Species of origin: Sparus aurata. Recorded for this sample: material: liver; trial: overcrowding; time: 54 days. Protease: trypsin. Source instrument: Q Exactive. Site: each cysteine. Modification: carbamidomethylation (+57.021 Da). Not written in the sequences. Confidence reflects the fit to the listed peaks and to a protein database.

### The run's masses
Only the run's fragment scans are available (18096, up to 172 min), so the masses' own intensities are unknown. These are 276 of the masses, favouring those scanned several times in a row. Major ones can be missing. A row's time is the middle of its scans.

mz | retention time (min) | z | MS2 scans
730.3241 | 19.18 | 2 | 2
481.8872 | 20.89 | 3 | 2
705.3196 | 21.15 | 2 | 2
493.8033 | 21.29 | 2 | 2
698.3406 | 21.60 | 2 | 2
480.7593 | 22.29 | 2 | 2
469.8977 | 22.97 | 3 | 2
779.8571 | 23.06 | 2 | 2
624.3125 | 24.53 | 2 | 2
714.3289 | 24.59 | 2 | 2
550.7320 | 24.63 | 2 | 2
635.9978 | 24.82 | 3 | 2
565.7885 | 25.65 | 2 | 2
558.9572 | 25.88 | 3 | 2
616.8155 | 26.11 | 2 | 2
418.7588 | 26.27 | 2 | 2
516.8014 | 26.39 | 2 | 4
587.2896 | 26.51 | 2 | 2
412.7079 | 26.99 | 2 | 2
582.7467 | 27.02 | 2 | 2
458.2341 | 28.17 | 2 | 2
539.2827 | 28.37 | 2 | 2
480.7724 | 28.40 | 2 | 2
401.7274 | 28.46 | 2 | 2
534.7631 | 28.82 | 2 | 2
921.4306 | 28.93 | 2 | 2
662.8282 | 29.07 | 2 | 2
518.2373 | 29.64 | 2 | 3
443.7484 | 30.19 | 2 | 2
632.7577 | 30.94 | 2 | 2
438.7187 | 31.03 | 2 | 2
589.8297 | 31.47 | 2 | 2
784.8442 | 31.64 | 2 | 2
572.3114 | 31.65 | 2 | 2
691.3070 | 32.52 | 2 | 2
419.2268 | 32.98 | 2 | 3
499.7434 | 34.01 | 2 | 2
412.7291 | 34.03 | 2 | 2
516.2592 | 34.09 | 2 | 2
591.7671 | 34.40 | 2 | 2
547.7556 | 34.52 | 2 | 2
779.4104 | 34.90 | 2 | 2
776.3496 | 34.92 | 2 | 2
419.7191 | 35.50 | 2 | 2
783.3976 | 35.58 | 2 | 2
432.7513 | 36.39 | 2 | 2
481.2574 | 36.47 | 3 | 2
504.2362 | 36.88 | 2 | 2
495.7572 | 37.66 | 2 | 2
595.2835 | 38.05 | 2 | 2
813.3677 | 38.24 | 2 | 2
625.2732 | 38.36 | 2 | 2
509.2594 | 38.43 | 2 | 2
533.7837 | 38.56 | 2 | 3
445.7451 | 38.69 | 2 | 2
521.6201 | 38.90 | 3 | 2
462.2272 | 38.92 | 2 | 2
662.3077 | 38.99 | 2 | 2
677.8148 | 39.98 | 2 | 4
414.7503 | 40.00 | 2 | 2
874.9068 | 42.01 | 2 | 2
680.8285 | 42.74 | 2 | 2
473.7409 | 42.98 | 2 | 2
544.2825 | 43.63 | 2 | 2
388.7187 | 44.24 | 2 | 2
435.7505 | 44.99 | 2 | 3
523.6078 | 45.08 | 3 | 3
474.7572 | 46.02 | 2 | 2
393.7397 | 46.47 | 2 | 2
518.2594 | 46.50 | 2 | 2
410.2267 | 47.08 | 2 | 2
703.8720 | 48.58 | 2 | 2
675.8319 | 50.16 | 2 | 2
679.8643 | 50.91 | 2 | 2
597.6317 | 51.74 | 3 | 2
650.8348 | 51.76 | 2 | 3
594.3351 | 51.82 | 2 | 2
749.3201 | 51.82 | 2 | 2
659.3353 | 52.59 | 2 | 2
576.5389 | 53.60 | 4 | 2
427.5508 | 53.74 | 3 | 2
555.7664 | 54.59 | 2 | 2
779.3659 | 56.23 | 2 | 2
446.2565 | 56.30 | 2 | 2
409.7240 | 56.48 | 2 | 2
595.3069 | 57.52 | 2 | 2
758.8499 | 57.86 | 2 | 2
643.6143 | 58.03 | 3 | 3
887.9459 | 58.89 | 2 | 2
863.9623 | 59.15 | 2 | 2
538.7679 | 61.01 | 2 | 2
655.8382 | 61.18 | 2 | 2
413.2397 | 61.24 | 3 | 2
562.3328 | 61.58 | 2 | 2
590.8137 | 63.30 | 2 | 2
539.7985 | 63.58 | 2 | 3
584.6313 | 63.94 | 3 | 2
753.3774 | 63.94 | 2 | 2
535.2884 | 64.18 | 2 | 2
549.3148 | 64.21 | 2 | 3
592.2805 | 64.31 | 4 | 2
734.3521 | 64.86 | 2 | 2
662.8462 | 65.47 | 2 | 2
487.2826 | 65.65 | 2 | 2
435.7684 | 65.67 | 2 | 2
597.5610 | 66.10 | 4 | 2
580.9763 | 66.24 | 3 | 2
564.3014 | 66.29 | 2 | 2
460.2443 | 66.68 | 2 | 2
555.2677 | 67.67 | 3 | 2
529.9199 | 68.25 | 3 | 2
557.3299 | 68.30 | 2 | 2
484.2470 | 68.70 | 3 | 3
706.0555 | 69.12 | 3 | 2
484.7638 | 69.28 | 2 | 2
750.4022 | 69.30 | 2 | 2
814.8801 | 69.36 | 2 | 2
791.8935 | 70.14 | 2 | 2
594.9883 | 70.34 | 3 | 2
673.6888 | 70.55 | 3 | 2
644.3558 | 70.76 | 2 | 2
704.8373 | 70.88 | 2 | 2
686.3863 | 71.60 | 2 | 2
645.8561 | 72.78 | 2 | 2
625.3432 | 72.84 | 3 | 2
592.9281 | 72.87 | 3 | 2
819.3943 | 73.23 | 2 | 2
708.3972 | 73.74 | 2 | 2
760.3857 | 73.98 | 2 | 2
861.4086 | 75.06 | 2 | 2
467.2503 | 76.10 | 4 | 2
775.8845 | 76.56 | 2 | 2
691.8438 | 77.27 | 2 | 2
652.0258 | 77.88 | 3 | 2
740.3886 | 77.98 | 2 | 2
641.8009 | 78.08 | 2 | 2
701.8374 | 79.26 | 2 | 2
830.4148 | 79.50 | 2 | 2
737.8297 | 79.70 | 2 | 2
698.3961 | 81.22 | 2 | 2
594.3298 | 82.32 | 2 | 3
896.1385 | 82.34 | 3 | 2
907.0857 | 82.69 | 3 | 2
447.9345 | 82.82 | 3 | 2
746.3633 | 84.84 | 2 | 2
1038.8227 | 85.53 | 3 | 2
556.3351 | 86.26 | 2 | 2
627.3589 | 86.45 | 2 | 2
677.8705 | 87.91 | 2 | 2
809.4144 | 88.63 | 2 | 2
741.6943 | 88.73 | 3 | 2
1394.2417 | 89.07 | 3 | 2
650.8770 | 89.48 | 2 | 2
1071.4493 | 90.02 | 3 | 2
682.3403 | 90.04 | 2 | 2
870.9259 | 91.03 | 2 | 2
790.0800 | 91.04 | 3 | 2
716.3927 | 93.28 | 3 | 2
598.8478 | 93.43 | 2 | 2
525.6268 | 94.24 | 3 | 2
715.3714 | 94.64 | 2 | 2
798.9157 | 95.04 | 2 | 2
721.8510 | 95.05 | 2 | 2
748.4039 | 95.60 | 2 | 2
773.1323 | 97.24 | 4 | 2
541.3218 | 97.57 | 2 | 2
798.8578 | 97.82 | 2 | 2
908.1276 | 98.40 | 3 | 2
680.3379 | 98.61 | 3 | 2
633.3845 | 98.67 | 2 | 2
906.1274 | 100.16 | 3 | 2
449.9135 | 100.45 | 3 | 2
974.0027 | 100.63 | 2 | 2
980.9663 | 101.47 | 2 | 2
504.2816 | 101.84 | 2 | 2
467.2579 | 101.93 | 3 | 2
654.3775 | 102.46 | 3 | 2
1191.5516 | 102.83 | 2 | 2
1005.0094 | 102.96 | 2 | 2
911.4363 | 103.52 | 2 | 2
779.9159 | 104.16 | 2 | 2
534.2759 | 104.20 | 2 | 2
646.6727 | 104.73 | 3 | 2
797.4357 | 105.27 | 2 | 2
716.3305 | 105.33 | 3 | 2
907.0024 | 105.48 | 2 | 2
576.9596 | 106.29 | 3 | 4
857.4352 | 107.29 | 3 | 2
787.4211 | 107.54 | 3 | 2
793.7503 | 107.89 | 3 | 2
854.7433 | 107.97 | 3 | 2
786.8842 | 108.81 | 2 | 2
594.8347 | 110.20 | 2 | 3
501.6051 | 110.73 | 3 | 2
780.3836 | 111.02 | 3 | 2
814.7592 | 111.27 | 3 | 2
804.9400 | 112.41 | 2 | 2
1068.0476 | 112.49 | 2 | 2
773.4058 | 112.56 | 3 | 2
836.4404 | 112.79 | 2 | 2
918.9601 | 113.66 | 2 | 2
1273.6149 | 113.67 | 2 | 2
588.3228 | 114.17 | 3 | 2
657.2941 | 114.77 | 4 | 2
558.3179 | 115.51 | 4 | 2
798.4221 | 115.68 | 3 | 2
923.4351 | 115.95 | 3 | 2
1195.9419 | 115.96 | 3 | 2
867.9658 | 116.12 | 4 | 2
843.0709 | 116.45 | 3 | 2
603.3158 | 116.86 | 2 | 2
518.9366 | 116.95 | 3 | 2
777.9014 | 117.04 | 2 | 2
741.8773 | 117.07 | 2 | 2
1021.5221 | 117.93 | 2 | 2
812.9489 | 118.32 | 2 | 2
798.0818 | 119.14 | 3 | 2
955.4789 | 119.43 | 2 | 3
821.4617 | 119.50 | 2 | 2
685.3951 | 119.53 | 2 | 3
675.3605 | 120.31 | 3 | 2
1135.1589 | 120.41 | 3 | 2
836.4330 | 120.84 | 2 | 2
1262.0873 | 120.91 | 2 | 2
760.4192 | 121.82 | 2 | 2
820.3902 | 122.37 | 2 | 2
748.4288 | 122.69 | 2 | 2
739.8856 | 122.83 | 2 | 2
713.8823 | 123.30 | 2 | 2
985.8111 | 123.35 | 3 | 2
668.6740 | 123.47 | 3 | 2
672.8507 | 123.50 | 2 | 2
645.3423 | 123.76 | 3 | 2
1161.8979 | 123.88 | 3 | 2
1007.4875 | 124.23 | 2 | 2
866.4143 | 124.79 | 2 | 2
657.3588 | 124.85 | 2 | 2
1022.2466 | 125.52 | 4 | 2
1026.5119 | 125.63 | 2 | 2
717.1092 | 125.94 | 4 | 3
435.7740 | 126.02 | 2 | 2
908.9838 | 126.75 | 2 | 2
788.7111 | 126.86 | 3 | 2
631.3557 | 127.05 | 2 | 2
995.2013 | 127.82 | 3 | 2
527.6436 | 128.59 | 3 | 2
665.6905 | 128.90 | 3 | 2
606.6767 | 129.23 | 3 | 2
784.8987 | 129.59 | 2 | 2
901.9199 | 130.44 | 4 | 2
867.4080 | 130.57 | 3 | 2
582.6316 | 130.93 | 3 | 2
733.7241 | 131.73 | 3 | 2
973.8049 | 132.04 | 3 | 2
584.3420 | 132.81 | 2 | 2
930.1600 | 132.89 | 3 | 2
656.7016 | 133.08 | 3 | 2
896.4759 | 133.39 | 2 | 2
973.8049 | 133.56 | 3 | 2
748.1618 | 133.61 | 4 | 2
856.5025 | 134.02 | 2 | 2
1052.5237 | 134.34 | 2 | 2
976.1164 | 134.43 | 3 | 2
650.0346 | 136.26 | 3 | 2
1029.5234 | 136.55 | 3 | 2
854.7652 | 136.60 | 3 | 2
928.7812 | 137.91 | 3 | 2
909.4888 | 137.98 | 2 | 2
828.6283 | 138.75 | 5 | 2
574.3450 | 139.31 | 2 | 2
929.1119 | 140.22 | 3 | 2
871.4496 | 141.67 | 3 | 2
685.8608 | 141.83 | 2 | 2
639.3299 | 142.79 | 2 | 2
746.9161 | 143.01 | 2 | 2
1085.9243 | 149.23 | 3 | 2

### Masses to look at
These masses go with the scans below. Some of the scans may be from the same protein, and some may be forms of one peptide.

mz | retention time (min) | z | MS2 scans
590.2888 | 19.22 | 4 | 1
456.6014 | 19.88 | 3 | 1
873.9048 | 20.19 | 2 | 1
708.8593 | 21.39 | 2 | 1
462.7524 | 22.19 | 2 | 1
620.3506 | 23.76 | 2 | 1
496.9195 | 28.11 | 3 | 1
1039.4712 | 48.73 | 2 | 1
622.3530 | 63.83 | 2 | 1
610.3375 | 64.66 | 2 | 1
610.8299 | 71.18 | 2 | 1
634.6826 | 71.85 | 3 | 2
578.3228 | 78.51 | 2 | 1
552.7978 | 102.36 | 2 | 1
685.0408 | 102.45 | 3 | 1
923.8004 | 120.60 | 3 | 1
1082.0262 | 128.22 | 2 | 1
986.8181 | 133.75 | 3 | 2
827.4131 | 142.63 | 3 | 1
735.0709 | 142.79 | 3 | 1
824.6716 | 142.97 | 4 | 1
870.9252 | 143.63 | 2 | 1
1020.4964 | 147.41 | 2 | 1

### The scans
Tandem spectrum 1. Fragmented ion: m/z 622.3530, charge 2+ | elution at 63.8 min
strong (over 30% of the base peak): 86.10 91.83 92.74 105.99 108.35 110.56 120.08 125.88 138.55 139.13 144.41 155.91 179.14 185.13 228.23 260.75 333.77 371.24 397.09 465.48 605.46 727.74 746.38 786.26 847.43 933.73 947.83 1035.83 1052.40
Plausible peptides:
1) LAVLTSQLNER, 90%
Marked peaks: immonium L/I (86.10) | b2 (185.13) | y6 (746.38) | y7 (847.43)

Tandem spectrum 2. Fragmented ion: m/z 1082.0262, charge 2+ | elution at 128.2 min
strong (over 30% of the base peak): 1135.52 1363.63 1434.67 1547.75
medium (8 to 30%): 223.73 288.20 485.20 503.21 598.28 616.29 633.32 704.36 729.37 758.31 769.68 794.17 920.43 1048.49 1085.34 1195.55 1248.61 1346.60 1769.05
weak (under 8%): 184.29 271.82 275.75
Plausible peptides:
1) AGSATDLIADLSQSEASEELR, 99%
Marked peaks: y2 (288.20) | b6-H2O (485.20) | b6 (503.21) | b7-H2O (598.28) | b7 (616.29) | y5 (633.32) | y6 (704.36) | b8 (729.37) | y8 (920.43) | y9 (1048.49) | y10 (1135.52) | y11 (1248.61) | y12-NH3 (1346.60) | y12 (1363.63) | y13 (1434.67) | y14 (1547.75)

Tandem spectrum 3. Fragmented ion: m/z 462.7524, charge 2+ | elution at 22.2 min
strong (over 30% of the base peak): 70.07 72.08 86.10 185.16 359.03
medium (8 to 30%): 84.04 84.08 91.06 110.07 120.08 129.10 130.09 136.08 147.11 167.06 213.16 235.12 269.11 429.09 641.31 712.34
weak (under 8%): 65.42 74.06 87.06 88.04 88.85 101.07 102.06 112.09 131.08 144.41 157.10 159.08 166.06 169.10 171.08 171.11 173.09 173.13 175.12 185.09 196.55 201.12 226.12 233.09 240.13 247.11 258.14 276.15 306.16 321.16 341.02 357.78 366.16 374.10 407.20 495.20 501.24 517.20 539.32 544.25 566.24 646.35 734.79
Plausible peptides:
1) LVAPHMEK, 99%
Marked peaks: immonium P (70.07) | immonium V (72.08) | immonium E-H2O (84.04) | immonium K-NH3 (84.08) | immonium L/I (86.10) | immonium E (102.06) | immonium H (110.07) | y1-H2O (129.10) | y1-NH3 (130.09) | y1 (147.11) | internal AP (169.10) | internal VA (171.11) | a2 (185.16) | b2 (213.16) | internal PH (235.12) | y2-H2O (258.14) | internal HM (269.11) | y2 (276.15) | internal APH (306.16) | y5 2+ (321.16) | internal PHM (366.16) | y3 (407.20) | internal PHME (495.20) | y4 (544.25) | y5 (641.31) | y6 (712.34)

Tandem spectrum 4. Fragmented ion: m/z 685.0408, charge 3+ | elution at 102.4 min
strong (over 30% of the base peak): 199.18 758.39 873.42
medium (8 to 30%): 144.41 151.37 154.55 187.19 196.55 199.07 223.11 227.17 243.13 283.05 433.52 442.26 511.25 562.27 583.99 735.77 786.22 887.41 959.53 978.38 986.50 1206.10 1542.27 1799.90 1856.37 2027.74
Plausible peptides:
1) LLEAQIATGGIIDPVYSHR, 90%
Marked peaks: a2 (199.18) | b2 (227.17) | internal LE (243.13) | y4 (562.27) | y6 (758.39) | y7 (873.42) | y8 (986.50)

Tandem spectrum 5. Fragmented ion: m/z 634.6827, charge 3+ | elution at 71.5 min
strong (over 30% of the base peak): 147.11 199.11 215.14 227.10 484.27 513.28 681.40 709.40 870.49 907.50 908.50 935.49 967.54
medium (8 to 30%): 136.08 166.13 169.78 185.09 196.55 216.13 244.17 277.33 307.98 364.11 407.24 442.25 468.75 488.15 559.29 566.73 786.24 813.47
Plausible peptides:
1) LENRPVPEPGPDEVLLK, 90%
Marked peaks: y1 (147.11) | internal PE-CO (199.11) | a2 (215.14) | internal PE (227.10) | y7 2+ (407.24) | y9 2+ (484.27) | b4 (513.28) | a6 (681.40) | b6 (709.40) | y7 (813.47) | y8 (870.49) | a8 (907.50) | b8 (935.49) | y9 (967.54)

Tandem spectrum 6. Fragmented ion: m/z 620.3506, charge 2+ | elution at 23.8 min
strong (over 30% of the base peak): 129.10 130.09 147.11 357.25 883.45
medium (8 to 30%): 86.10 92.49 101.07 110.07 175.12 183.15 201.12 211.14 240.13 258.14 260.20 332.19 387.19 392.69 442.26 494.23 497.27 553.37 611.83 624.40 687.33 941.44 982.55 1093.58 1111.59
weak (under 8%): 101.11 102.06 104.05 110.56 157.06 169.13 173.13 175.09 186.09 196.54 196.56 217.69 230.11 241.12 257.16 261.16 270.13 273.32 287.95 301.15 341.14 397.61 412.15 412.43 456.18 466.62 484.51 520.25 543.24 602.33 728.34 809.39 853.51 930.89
Plausible peptides:
1) KEETQAPVPLK, 99%
Marked peaks: immonium L/I (86.10) | immonium Q (101.07) | a1 (101.11) | immonium E (102.06) | y1-H2O (129.10) | y1-NH3 (130.09) | y1 (147.11) | internal PL-CO (183.15) | internal PL (211.14) | internal TQ (230.11) | b2-H2O (240.13) | b2-NH3 (241.12) | b2 (258.14) | y2 (260.20) | internal TQA (301.15) | y3 (357.25) | b3 (387.19) | b7 2+ (392.69) | y5 (553.37) | p-NH3 2+ (611.83) | y6 (624.40) | b6 (687.33) | y8 (853.51) | b8 (883.45) | y9 (982.55) | b10 (1093.58) | y10 (1111.59)

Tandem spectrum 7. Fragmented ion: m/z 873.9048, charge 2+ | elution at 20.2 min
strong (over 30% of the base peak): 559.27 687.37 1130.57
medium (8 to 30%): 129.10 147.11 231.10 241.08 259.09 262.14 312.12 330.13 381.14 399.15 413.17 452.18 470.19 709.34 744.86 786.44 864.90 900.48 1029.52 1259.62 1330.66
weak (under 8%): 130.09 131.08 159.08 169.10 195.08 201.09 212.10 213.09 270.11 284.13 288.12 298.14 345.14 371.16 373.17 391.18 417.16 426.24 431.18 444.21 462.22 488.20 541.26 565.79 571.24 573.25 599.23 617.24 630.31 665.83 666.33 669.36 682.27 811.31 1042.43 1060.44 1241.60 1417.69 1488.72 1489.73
Plausible peptides:
1) EEASAETENVKPAEDK, 99%
Marked peaks: y1-H2O (129.10) | y1-NH3 (130.09) | internal AS-CO (131.08) | y1 (147.11) | internal AS (159.08) | internal PA (169.10) | internal EA (201.09) | a2 (231.10) | b2-H2O (241.08) | b2 (259.09) | y2 (262.14) | internal EAS-H2O (270.11) | internal EAS (288.12) | internal PAE (298.14) | b3-H2O (312.12) | b3 (330.13) | internal TEN (345.14) | y3-H2O (373.17) | y3 (391.18) | b4-H2O (399.15) | internal PAED (413.17) | b4 (417.16) | internal KPAE (426.24) | internal AETE (431.18) | y4-H2O (444.21) | y4 (462.22) | b5-H2O (470.19) | b5 (488.20) | y5-H2O (541.26) | y5 (559.27) | y10 2+ (565.79) | b6-H2O (599.23) | b6 (617.24) | y11 2+ (630.31) | y12 2+ (665.83) | y6-H2O (669.36) | y6 (687.37) | y13 2+ (709.34) | y14 2+ (744.86) | y7 (786.44) | p-H2O 2+ (864.90) | y8 (900.48) | y9 (1029.52) | b10-H2O (1042.43) | b10 (1060.44) | y10 (1130.57) | y11-H2O (1241.60) | y11 (1259.62) | y12 (1330.66) | y13 (1417.69) | y14 (1488.72) | y14 isotope (1489.73)

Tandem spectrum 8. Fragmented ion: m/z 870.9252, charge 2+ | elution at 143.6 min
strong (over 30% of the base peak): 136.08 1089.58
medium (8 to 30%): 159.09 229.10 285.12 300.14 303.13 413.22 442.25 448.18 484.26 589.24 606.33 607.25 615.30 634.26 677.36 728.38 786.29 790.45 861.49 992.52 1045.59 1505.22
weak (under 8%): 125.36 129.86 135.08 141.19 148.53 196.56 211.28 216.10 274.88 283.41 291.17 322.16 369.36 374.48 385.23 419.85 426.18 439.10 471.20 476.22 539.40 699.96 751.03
Plausible peptides:
1) YSNTWPMAIAMLASGK, 90%
Marked peaks: immonium Y (136.08) | immonium W (159.09) | internal NT (216.10) | internal PM (229.10) | internal SNT-H2O (285.12) | y3 (291.17) | internal PMA (300.14) | internal SNT (303.13) | internal PMAI (413.22) | b4-H2O (448.18) | internal PMAIA (484.26) | y6 (606.33) | internal PMAIAM (615.30) | b5-H2O (634.26) | y7 (677.36) | y8 (790.45) | y9 (861.49) | y10 (992.52) | y11 (1089.58)

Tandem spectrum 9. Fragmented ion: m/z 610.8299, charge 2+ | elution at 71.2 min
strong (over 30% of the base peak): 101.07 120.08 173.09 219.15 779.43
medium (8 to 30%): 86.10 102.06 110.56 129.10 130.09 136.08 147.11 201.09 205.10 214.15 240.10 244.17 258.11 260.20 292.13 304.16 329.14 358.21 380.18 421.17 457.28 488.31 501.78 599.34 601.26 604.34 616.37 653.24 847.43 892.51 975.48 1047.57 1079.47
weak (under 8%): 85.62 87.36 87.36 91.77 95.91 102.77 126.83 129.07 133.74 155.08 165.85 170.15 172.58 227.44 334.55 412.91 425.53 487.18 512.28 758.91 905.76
Plausible peptides:
1) AEQIYQEVLK, 99%
Marked peaks: immonium L/I (86.10) | immonium Q (101.07) | immonium E (102.06) | y1-H2O (129.10) | y1-NH3 (130.09) | immonium Y (136.08) | y1 (147.11) | a2 (173.09) | b2 (201.09) | y2 (260.20) | b3 (329.14) | internal YQE (421.17) | y4 (488.31) | y8-H2O 2+ (501.78) | y5-NH3 (599.34) | y5 (616.37) | y6 (779.43) | y7 (892.51)
Probable second peptide in the scan: VFGANEFVNPK (2+), giving y2 (244.17) | b3 (304.16) | y3 (358.21) | y4 (457.28) | y5 (604.34) | y7 (847.43) | y9 (975.48)

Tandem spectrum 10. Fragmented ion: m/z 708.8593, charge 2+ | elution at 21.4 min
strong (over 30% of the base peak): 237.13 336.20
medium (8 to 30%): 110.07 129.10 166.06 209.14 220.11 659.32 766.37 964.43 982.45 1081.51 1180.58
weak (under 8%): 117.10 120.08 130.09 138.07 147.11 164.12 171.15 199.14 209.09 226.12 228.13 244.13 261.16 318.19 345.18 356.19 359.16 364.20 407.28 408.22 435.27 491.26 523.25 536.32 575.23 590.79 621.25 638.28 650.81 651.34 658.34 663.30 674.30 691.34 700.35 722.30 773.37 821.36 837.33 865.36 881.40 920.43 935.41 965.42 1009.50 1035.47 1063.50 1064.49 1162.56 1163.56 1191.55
Plausible peptides:
1) VHVVTDKDDFNK, 99%
Marked peaks: immonium H (110.07) | immonium F (120.08) | y1-H2O (129.10) | y1-NH3 (130.09) | y1 (147.11) | internal VV-CO (171.15) | internal VV (199.14) | a2 (209.14) | b2 (237.13) | y2-NH3 (244.13) | y2 (261.16) | b3-H2O (318.19) | b3 (336.20) | internal TDK (345.18) | internal DKD (359.16) | a4 (407.28) | y3 (408.22) | b4 (435.27) | y4 (523.25) | b5 (536.32) | y10 2+ (590.79) | y5-NH3 (621.25) | y5 (638.28) | y11-NH3 2+ (650.81) | b6 (651.34) | y11 2+ (659.32) | p-NH3 2+ (700.35) | y6 (766.37) | y7 (881.40) | y8-H2O (964.43) | y8-NH3 (965.42) | y8 (982.45) | b9 (1009.50) | y9-H2O (1063.50) | y9-NH3 (1064.49) | y9 (1081.51) | y10-H2O (1162.56) | y10-NH3 (1163.56) | y10 (1180.58)

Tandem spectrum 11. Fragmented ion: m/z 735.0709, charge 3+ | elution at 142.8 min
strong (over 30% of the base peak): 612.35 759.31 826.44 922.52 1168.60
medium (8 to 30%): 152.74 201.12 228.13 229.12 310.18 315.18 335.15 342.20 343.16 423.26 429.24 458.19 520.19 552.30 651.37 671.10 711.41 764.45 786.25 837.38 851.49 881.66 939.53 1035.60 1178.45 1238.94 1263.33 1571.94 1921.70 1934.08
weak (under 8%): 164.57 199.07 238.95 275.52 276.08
Plausible peptides:
1) SARPTVVDINDLASLVEIYK, 99%
Marked peaks: internal TV (201.12) | internal IN (228.13) | internal DI (229.12) | y2 (310.18) | b3 (315.18) | internal LVE (342.20) | internal DIN (343.16) | y3 (423.26) | internal SLVE (429.24) | internal DIND (458.19) | y4 (552.30) | b6 (612.35) | y5 (651.37) | b7 (711.41) | y6 (764.45) | b8 (826.44) | y7 (851.49) | y8 (922.52) | b9 (939.53) | y9 (1035.60) | b11 (1168.60)

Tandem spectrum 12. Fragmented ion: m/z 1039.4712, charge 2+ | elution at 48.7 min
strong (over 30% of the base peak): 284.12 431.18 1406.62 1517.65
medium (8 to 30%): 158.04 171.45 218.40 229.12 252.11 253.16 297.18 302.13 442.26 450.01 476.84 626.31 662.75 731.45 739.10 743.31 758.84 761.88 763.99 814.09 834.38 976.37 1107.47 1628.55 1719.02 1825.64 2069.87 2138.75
Plausible peptides:
1) DSVEIQPTTGTDCQDVANK, 90%
Marked peaks: internal VE (229.12) | b3-H2O (284.12) | b3 (302.13) | b4 (431.18) | y14-H2O 2+ (758.84) | y7 (834.38) | y10 (1107.47) | y13 (1406.62) | y14-NH3 (1517.65)

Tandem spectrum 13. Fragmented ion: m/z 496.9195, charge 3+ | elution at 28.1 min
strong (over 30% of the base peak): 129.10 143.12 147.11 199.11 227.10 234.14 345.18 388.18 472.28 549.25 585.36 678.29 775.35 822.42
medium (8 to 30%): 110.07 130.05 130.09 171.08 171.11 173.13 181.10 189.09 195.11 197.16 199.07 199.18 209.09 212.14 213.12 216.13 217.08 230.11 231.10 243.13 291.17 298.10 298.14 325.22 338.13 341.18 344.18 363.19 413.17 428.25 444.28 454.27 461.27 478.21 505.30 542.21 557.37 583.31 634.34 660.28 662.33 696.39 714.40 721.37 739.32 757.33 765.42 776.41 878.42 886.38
Plausible peptides:
1) KTELIEPEADESK, 99%
Marked peaks: y1-H2O (129.10) | y1-NH3 (130.09) | y1 (147.11) | internal ES-CO (189.09) | internal ES-H2O (199.07) | internal EP-CO (199.11) | internal EP-H2O (209.09) | b2-H2O (212.14) | b2-NH3 (213.12) | y2-H2O (216.13) | internal ES (217.08) | internal EP (227.10) | y4-NH3 2+ (231.10) | y2 (234.14) | internal EL (243.13) | internal PEA (298.14) | b3-H2O (341.18) | internal TEL (344.18) | y3-H2O (345.18) | y3 (363.19) | y7 2+ (388.18) | internal PEAD (413.17) | a4 (444.28) | b4-H2O (454.27) | b4 (472.28) | y4 (478.21) | internal PEADE (542.21) | y5 (549.25) | a5 (557.37) | b5 (585.36) | y6-H2O (660.28) | y6 (678.29) | b6-H2O (696.39) | b6 (714.40) | y7-H2O (757.33) | y7 (775.35) | y8-H2O (886.38)

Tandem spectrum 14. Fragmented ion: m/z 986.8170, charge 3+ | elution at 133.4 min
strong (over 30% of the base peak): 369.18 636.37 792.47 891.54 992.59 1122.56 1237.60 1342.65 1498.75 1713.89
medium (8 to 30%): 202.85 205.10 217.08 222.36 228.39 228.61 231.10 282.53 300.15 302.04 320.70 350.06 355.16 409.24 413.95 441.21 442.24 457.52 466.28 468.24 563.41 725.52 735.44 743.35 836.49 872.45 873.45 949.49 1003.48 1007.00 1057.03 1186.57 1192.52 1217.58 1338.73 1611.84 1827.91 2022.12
Plausible peptides:
1) GIESVTEMVDANTICNTMTVGGIVYKR, 90%
Marked peaks: b3 (300.15) | b4-H2O (369.18) | y3 (466.28) | b5-H2O (468.24) | y6 (735.44) | y7 (792.47) | y8 (891.54) | y17 2+ (949.49) | y9 (992.59) | y18 2+ (1007.00) | y21 2+ (1186.57) | y12 (1338.73) | y13 (1498.75) | y14 (1611.84)

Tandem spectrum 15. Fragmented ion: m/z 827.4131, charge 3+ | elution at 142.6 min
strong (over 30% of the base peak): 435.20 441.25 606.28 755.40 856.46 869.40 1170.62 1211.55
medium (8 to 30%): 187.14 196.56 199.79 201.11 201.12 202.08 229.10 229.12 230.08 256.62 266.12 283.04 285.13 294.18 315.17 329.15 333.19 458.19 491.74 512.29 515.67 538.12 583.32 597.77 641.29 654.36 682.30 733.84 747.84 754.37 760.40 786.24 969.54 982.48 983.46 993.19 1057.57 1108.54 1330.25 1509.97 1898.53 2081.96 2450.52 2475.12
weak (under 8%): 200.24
Plausible peptides:
1) PMFHQLDINDVNSITTAAAFFK, 99%
Marked peaks: a2 (201.11) | internal SI (201.12) | internal NS (202.08) | b2 (229.10) | internal LD (229.12) | internal ND (230.08) | internal HQ (266.12) | internal FH (285.13) | y2 (294.18) | internal NSI (315.17) | internal NDV (329.15) | b7 2+ (435.20) | y3 (441.25) | internal DIND (458.19) | b8 2+ (491.74) | y4 (512.29) | y5 (583.32) | b10-NH3 2+ (597.77) | b10 2+ (606.28) | b5 (641.29) | y6 (654.36) | b13-NH3 2+ (747.84) | b6 (754.37) | y7 (755.40) | y8 (856.46) | b7 (869.40) | y9 (969.54) | b8 (982.48) | y11 (1170.62) | b10 (1211.55)

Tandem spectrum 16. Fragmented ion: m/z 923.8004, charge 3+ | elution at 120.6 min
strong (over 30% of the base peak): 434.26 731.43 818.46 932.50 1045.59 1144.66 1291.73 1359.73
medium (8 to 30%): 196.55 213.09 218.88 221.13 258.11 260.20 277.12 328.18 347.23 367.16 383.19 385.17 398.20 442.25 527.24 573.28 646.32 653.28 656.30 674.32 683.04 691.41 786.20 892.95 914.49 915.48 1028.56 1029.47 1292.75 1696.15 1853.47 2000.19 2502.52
Plausible peptides:
1) GLETTATYDPATQEFVLNSPTVSSIK, 90%
Marked peaks: internal DP (213.09) | internal QE (258.11) | y2 (260.20) | internal EF (277.12) | y3 (347.23) | b4-H2O (383.19) | internal DPAT (385.17) | internal PATQ (398.20) | y4 (434.26) | internal PATQE (527.24) | b6 (573.28) | y7 (731.43) | y8 (818.46) | y9-H2O (914.49) | y9-NH3 (915.48) | y9 (932.50) | y10-NH3 (1028.56) | y10 (1045.59) | y11 (1144.66) | y12 (1291.73)

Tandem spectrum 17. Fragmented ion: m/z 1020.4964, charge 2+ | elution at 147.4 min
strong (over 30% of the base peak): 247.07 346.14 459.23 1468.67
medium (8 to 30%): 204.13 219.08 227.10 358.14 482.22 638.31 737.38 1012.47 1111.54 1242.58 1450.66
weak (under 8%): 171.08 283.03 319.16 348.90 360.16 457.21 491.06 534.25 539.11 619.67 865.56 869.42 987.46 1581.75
Plausible peptides:
1) DMVILPEMVGSMVGVYN[Deamidated]GK, 98%
Marked peaks: y2 (204.13) | a2 (219.08) | internal PE (227.10) | b2 (247.07) | y3 (319.16) | b3 (346.14) | internal PEM (358.14) | internal EMV (360.16) | internal PEMV (457.21) | b4 (459.23) | y4 (482.22) | y6 (638.31) | y7 (737.38) | y10 (1012.47) | y11 (1111.54) | y12 (1242.58) | y14-H2O (1450.66) | y14 (1468.67) | y15 (1581.75)

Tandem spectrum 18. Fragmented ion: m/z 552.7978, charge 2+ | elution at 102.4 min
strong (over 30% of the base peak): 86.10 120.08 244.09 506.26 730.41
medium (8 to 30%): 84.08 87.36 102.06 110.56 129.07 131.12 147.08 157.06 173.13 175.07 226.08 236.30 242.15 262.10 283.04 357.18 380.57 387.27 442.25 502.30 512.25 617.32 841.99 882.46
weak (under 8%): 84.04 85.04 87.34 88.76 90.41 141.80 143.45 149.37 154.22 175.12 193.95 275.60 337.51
Plausible peptides:
1) SSSILDDVLR, 99%
Marked peaks: immonium L/I (86.10) | a2 (147.08) | b2-H2O (157.06) | b2 (175.07) | y1 (175.12) | b3-H2O (244.09) | b3 (262.10) | b4-H2O (357.18) | y3 (387.27) | y4 (502.30) | y5 (617.32) | y6 (730.41)

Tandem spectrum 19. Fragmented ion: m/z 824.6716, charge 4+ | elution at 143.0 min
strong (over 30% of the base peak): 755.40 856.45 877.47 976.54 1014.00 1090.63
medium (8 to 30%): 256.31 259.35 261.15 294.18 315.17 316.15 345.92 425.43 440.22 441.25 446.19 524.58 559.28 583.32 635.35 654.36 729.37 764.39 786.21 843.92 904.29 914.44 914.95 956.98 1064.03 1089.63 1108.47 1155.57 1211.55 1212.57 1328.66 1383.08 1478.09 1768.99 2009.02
Compared with scan 15, the neutral mass is about 815.44 Da heavier. The peaks in common include that scan's y2, y3, y5, y6, y7 and y8. Shifted by that mass, divided by the ion's charge: scan 15's b10 2+ to 1014.00 (b18 2+ here).
Plausible peptides:
1) SLSTEGLKPMFHQLDINDVNSITTAAAFFK, 90%
Marked peaks: y2 (294.18) | internal NSI (315.17) | y3 (441.25) | y5 (583.32) | y12 2+ (635.35) | y6 (654.36) | y7 (755.40) | y8 (856.45) | b18 2+ (1014.00) | b12 (1328.66)
Probable second peptide in the scan: TSEQLLVLENFIGGK (2+), giving y3 (261.15) | b4 (446.19) | y7 (764.39) | y8 (877.47) | y9 (976.54) | y10 (1089.63)

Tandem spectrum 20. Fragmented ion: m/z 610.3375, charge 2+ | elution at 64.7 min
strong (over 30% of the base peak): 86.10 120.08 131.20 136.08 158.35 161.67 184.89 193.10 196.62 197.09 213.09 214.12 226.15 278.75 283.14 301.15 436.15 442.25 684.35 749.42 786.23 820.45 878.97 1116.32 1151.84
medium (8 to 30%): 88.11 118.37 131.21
Plausible peptides:
1) VNSVAPGTIFSK, 90%
Marked peaks: immonium L/I (86.10) | immonium F (120.08) | b2-NH3 (197.09) | b2 (214.12) | b3-H2O (283.14) | b3 (301.15) | y7 (749.42) | y8 (820.45)

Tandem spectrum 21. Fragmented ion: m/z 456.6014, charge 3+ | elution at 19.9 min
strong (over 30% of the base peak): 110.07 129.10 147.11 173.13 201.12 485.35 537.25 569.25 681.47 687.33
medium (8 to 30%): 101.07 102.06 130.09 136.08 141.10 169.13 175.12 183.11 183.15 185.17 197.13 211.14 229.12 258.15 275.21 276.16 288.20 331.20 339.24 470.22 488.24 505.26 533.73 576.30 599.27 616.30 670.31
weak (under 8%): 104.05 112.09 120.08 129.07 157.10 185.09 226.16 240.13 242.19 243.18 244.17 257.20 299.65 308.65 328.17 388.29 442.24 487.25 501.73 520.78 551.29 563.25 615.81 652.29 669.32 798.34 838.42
Against scan 6, this peptide measures about 128.10 Da heavier. Shared peaks include that scan's b2, b6 and y1. Shifted by that mass: scan 6's y2 to 388.29 (y3 here), y3 to 485.35 (y4 here), y5 to 681.47 (y6 here).
Plausible peptides:
1) KEETQAPVPLKK, 99%
Marked peaks: immonium Q (101.07) | immonium E (102.06) | y1-H2O (129.10) | y1-NH3 (130.09) | y1 (147.11) | b3-H2O 2+ (185.09) | b2-H2O (240.13) | y4 2+ (243.18) | y2-H2O (257.20) | b2 (258.15) | y2 (275.21) | b5-H2O 2+ (299.65) | b5 2+ (308.65) | internal PLK (339.24) | y3 (388.29) | b4-H2O (470.22) | y4 (485.35) | b4 (488.24) | b5-NH3 (599.27) | b5 (616.30) | b6-H2O (669.32) | b6-NH3 (670.31) | y6 (681.47) | b6 (687.33)

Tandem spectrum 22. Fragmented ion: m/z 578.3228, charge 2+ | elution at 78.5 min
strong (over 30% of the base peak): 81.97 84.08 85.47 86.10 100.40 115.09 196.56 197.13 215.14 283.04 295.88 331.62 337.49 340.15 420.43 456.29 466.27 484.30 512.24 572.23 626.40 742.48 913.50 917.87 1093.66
Plausible peptides:
1) ELDATGLPAIR, 90%
Marked peaks: immonium L/I (86.10) | a2 (215.14) | b3-H2O (340.15) | y4 (456.29) | b5-H2O (512.24) | y6 (626.40) | y9 (913.50)

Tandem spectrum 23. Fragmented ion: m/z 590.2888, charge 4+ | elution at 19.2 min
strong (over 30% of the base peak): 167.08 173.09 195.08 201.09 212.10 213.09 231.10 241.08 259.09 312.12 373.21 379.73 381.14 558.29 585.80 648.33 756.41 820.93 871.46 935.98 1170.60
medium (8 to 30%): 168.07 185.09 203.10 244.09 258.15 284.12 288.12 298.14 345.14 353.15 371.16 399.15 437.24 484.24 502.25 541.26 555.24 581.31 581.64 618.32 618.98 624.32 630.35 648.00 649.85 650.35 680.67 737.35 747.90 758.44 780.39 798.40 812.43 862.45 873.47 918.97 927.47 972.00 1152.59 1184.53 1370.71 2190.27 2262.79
Compared with scan 7, this peptide measures about 611.33 Da heavier. The peaks in common include that scan's b2. Moved by the same mass, divided by the ion's charge: that scan's y1 to 758.44 (y6 here), y2 to 873.47 (y7 here), y5 to 1170.60 (y10 here), y10 2+ to 871.46 (y15 2+ here), y11 2+ to 935.98 (y16 2+ here).
Plausible peptides:
1) EEASAETENVKPAEDKKEPEK, 99%
Marked peaks: internal EA-CO (173.09) | internal EA (201.09) | a2 (231.10) | b2-H2O (241.08) | internal EN (244.09) | y2-H2O (258.15) | b2 (259.09) | internal EAS (288.12) | internal PAE (298.14) | b3-H2O (312.12) | internal TEN (345.14) | y3 (373.21) | y6 2+ (379.73) | b4-H2O (399.15) | y7 2+ (437.24) | y4-H2O (484.24) | y4 (502.25) | internal PAEDK (541.26) | y15 3+ (581.31) | y15 3+ isotope (581.64) | y10 2+ (585.80) | y16 3+ (624.32) | y5 (630.35) | y17 3+ (648.00) | y17 3+ isotope (648.33) | y11 2+ (649.85) | y11 2+ isotope (650.35) | y13-NH3 2+ (747.90) | y13 2+ (756.41) | y6 (758.44) | y14 2+ (820.93) | y15-H2O 2+ (862.45) | y15 2+ (871.46) | y7 (873.47) | y16-NH3 2+ (927.47) | y16 2+ (935.98) | y10-H2O (1152.59) | y10 (1170.60)

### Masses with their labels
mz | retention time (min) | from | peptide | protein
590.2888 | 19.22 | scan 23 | EEASAETENVKPAEDKKEPEK | cnp
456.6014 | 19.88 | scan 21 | KEETQAPVPLKK | SERBP1
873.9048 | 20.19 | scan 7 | EEASAETENVKPAEDK | cnp
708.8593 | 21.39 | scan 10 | VHVVTDKDDFNK | txnb
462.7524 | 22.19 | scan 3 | LVAPHMEK | dhrs4
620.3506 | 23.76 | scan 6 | KEETQAPVPLK | SERBP1
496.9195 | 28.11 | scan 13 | KTELIEPEADESK | SERBP1
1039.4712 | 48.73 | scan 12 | DSVEIQPTTGTDCQDVANK | FGG
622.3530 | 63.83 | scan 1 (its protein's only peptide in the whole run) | LAVLTSQLNER | mia3 (rests on one peptide)
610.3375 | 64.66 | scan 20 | VNSVAPGTIFSK | PECR
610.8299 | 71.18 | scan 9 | AEQIYQEVLK | Interferon-induced protein with tetratricopeptide repeats 1-like (A0A671URK2)
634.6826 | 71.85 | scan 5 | LENRPVPEPGPDEVLLK | SORD
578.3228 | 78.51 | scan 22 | ELDATGLPAIR | Zgc:136472 (A0A671XCP7)
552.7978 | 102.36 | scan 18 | SSSILDDVLR | FGG
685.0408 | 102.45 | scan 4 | LLEAQIATGGIIDPVYSHR | EPPK1
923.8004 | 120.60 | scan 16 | GLETTATYDPATQEFVLNSPTVSSIK | ACOX1
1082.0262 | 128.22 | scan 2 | AGSATDLIADLSQSEASEELR | Zgc:136472 (A0A671XCP7)
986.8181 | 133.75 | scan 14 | GIESVTEMVDANTICNTMTVGGIVYKR | FABP1
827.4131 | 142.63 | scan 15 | PMFHQLDINDVNSITTAAAFFK | carbonyl reductase (NADPH) (K7P680)
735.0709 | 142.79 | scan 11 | SARPTVVDINDLASLVEIYK | ACOX1
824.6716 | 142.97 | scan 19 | SLSTEGLKPMFHQLDINDVNSITTAAAFFK | carbonyl reductase (NADPH) (K7P680)
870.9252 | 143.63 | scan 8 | YSNTWPMAIAMLASGK | SORD
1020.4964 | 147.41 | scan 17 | DMVILPEMVGSMVGVYN[Deamidated]GK | RPS15

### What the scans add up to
- Scans 2 and 22: 2 peptides of Zgc:136472 (zgc:136472, A0A671XCP7). These scans cover residues 103-113 and 143-163 of its 517 residues.
- Scans 5 and 8: 2 peptides of Sorbitol dehydrogenase (SORD, A0A671VAM2). These scans cover residues 18-34 and 297-312 of its 354 residues.
- Scans 6, 13 and 21: 3 peptides of SERPINE1 mRNA binding protein 1a (SERBP1, A0A671W122). These scans cover residues 73-84 and 303-315 of its 406 residues.
- Scans 7 and 23: 2 peptides of 2',3'-cyclic-nucleotide 3'-phosphodiesterase (cnp, A0A671XM69). These scans cover residues 286-306 of its 734 residues.
- Scans 11 and 16: 2 peptides of Acyl-coenzyme A oxidase (ACOX1, A0A671YI28). These scans cover residues 149-174 and 469-488 of its 661 residues.
- Scans 12 and 18: 2 peptides of Fibrinogen gamma chain (FGG, A0A671YIN0). These scans cover residues 108-117 and 163-181 of its 433 residues.
- Scans 15 and 19: 2 peptides of carbonyl reductase (NADPH) (K7P680). These scans cover residues 47-76 of its 275 residues.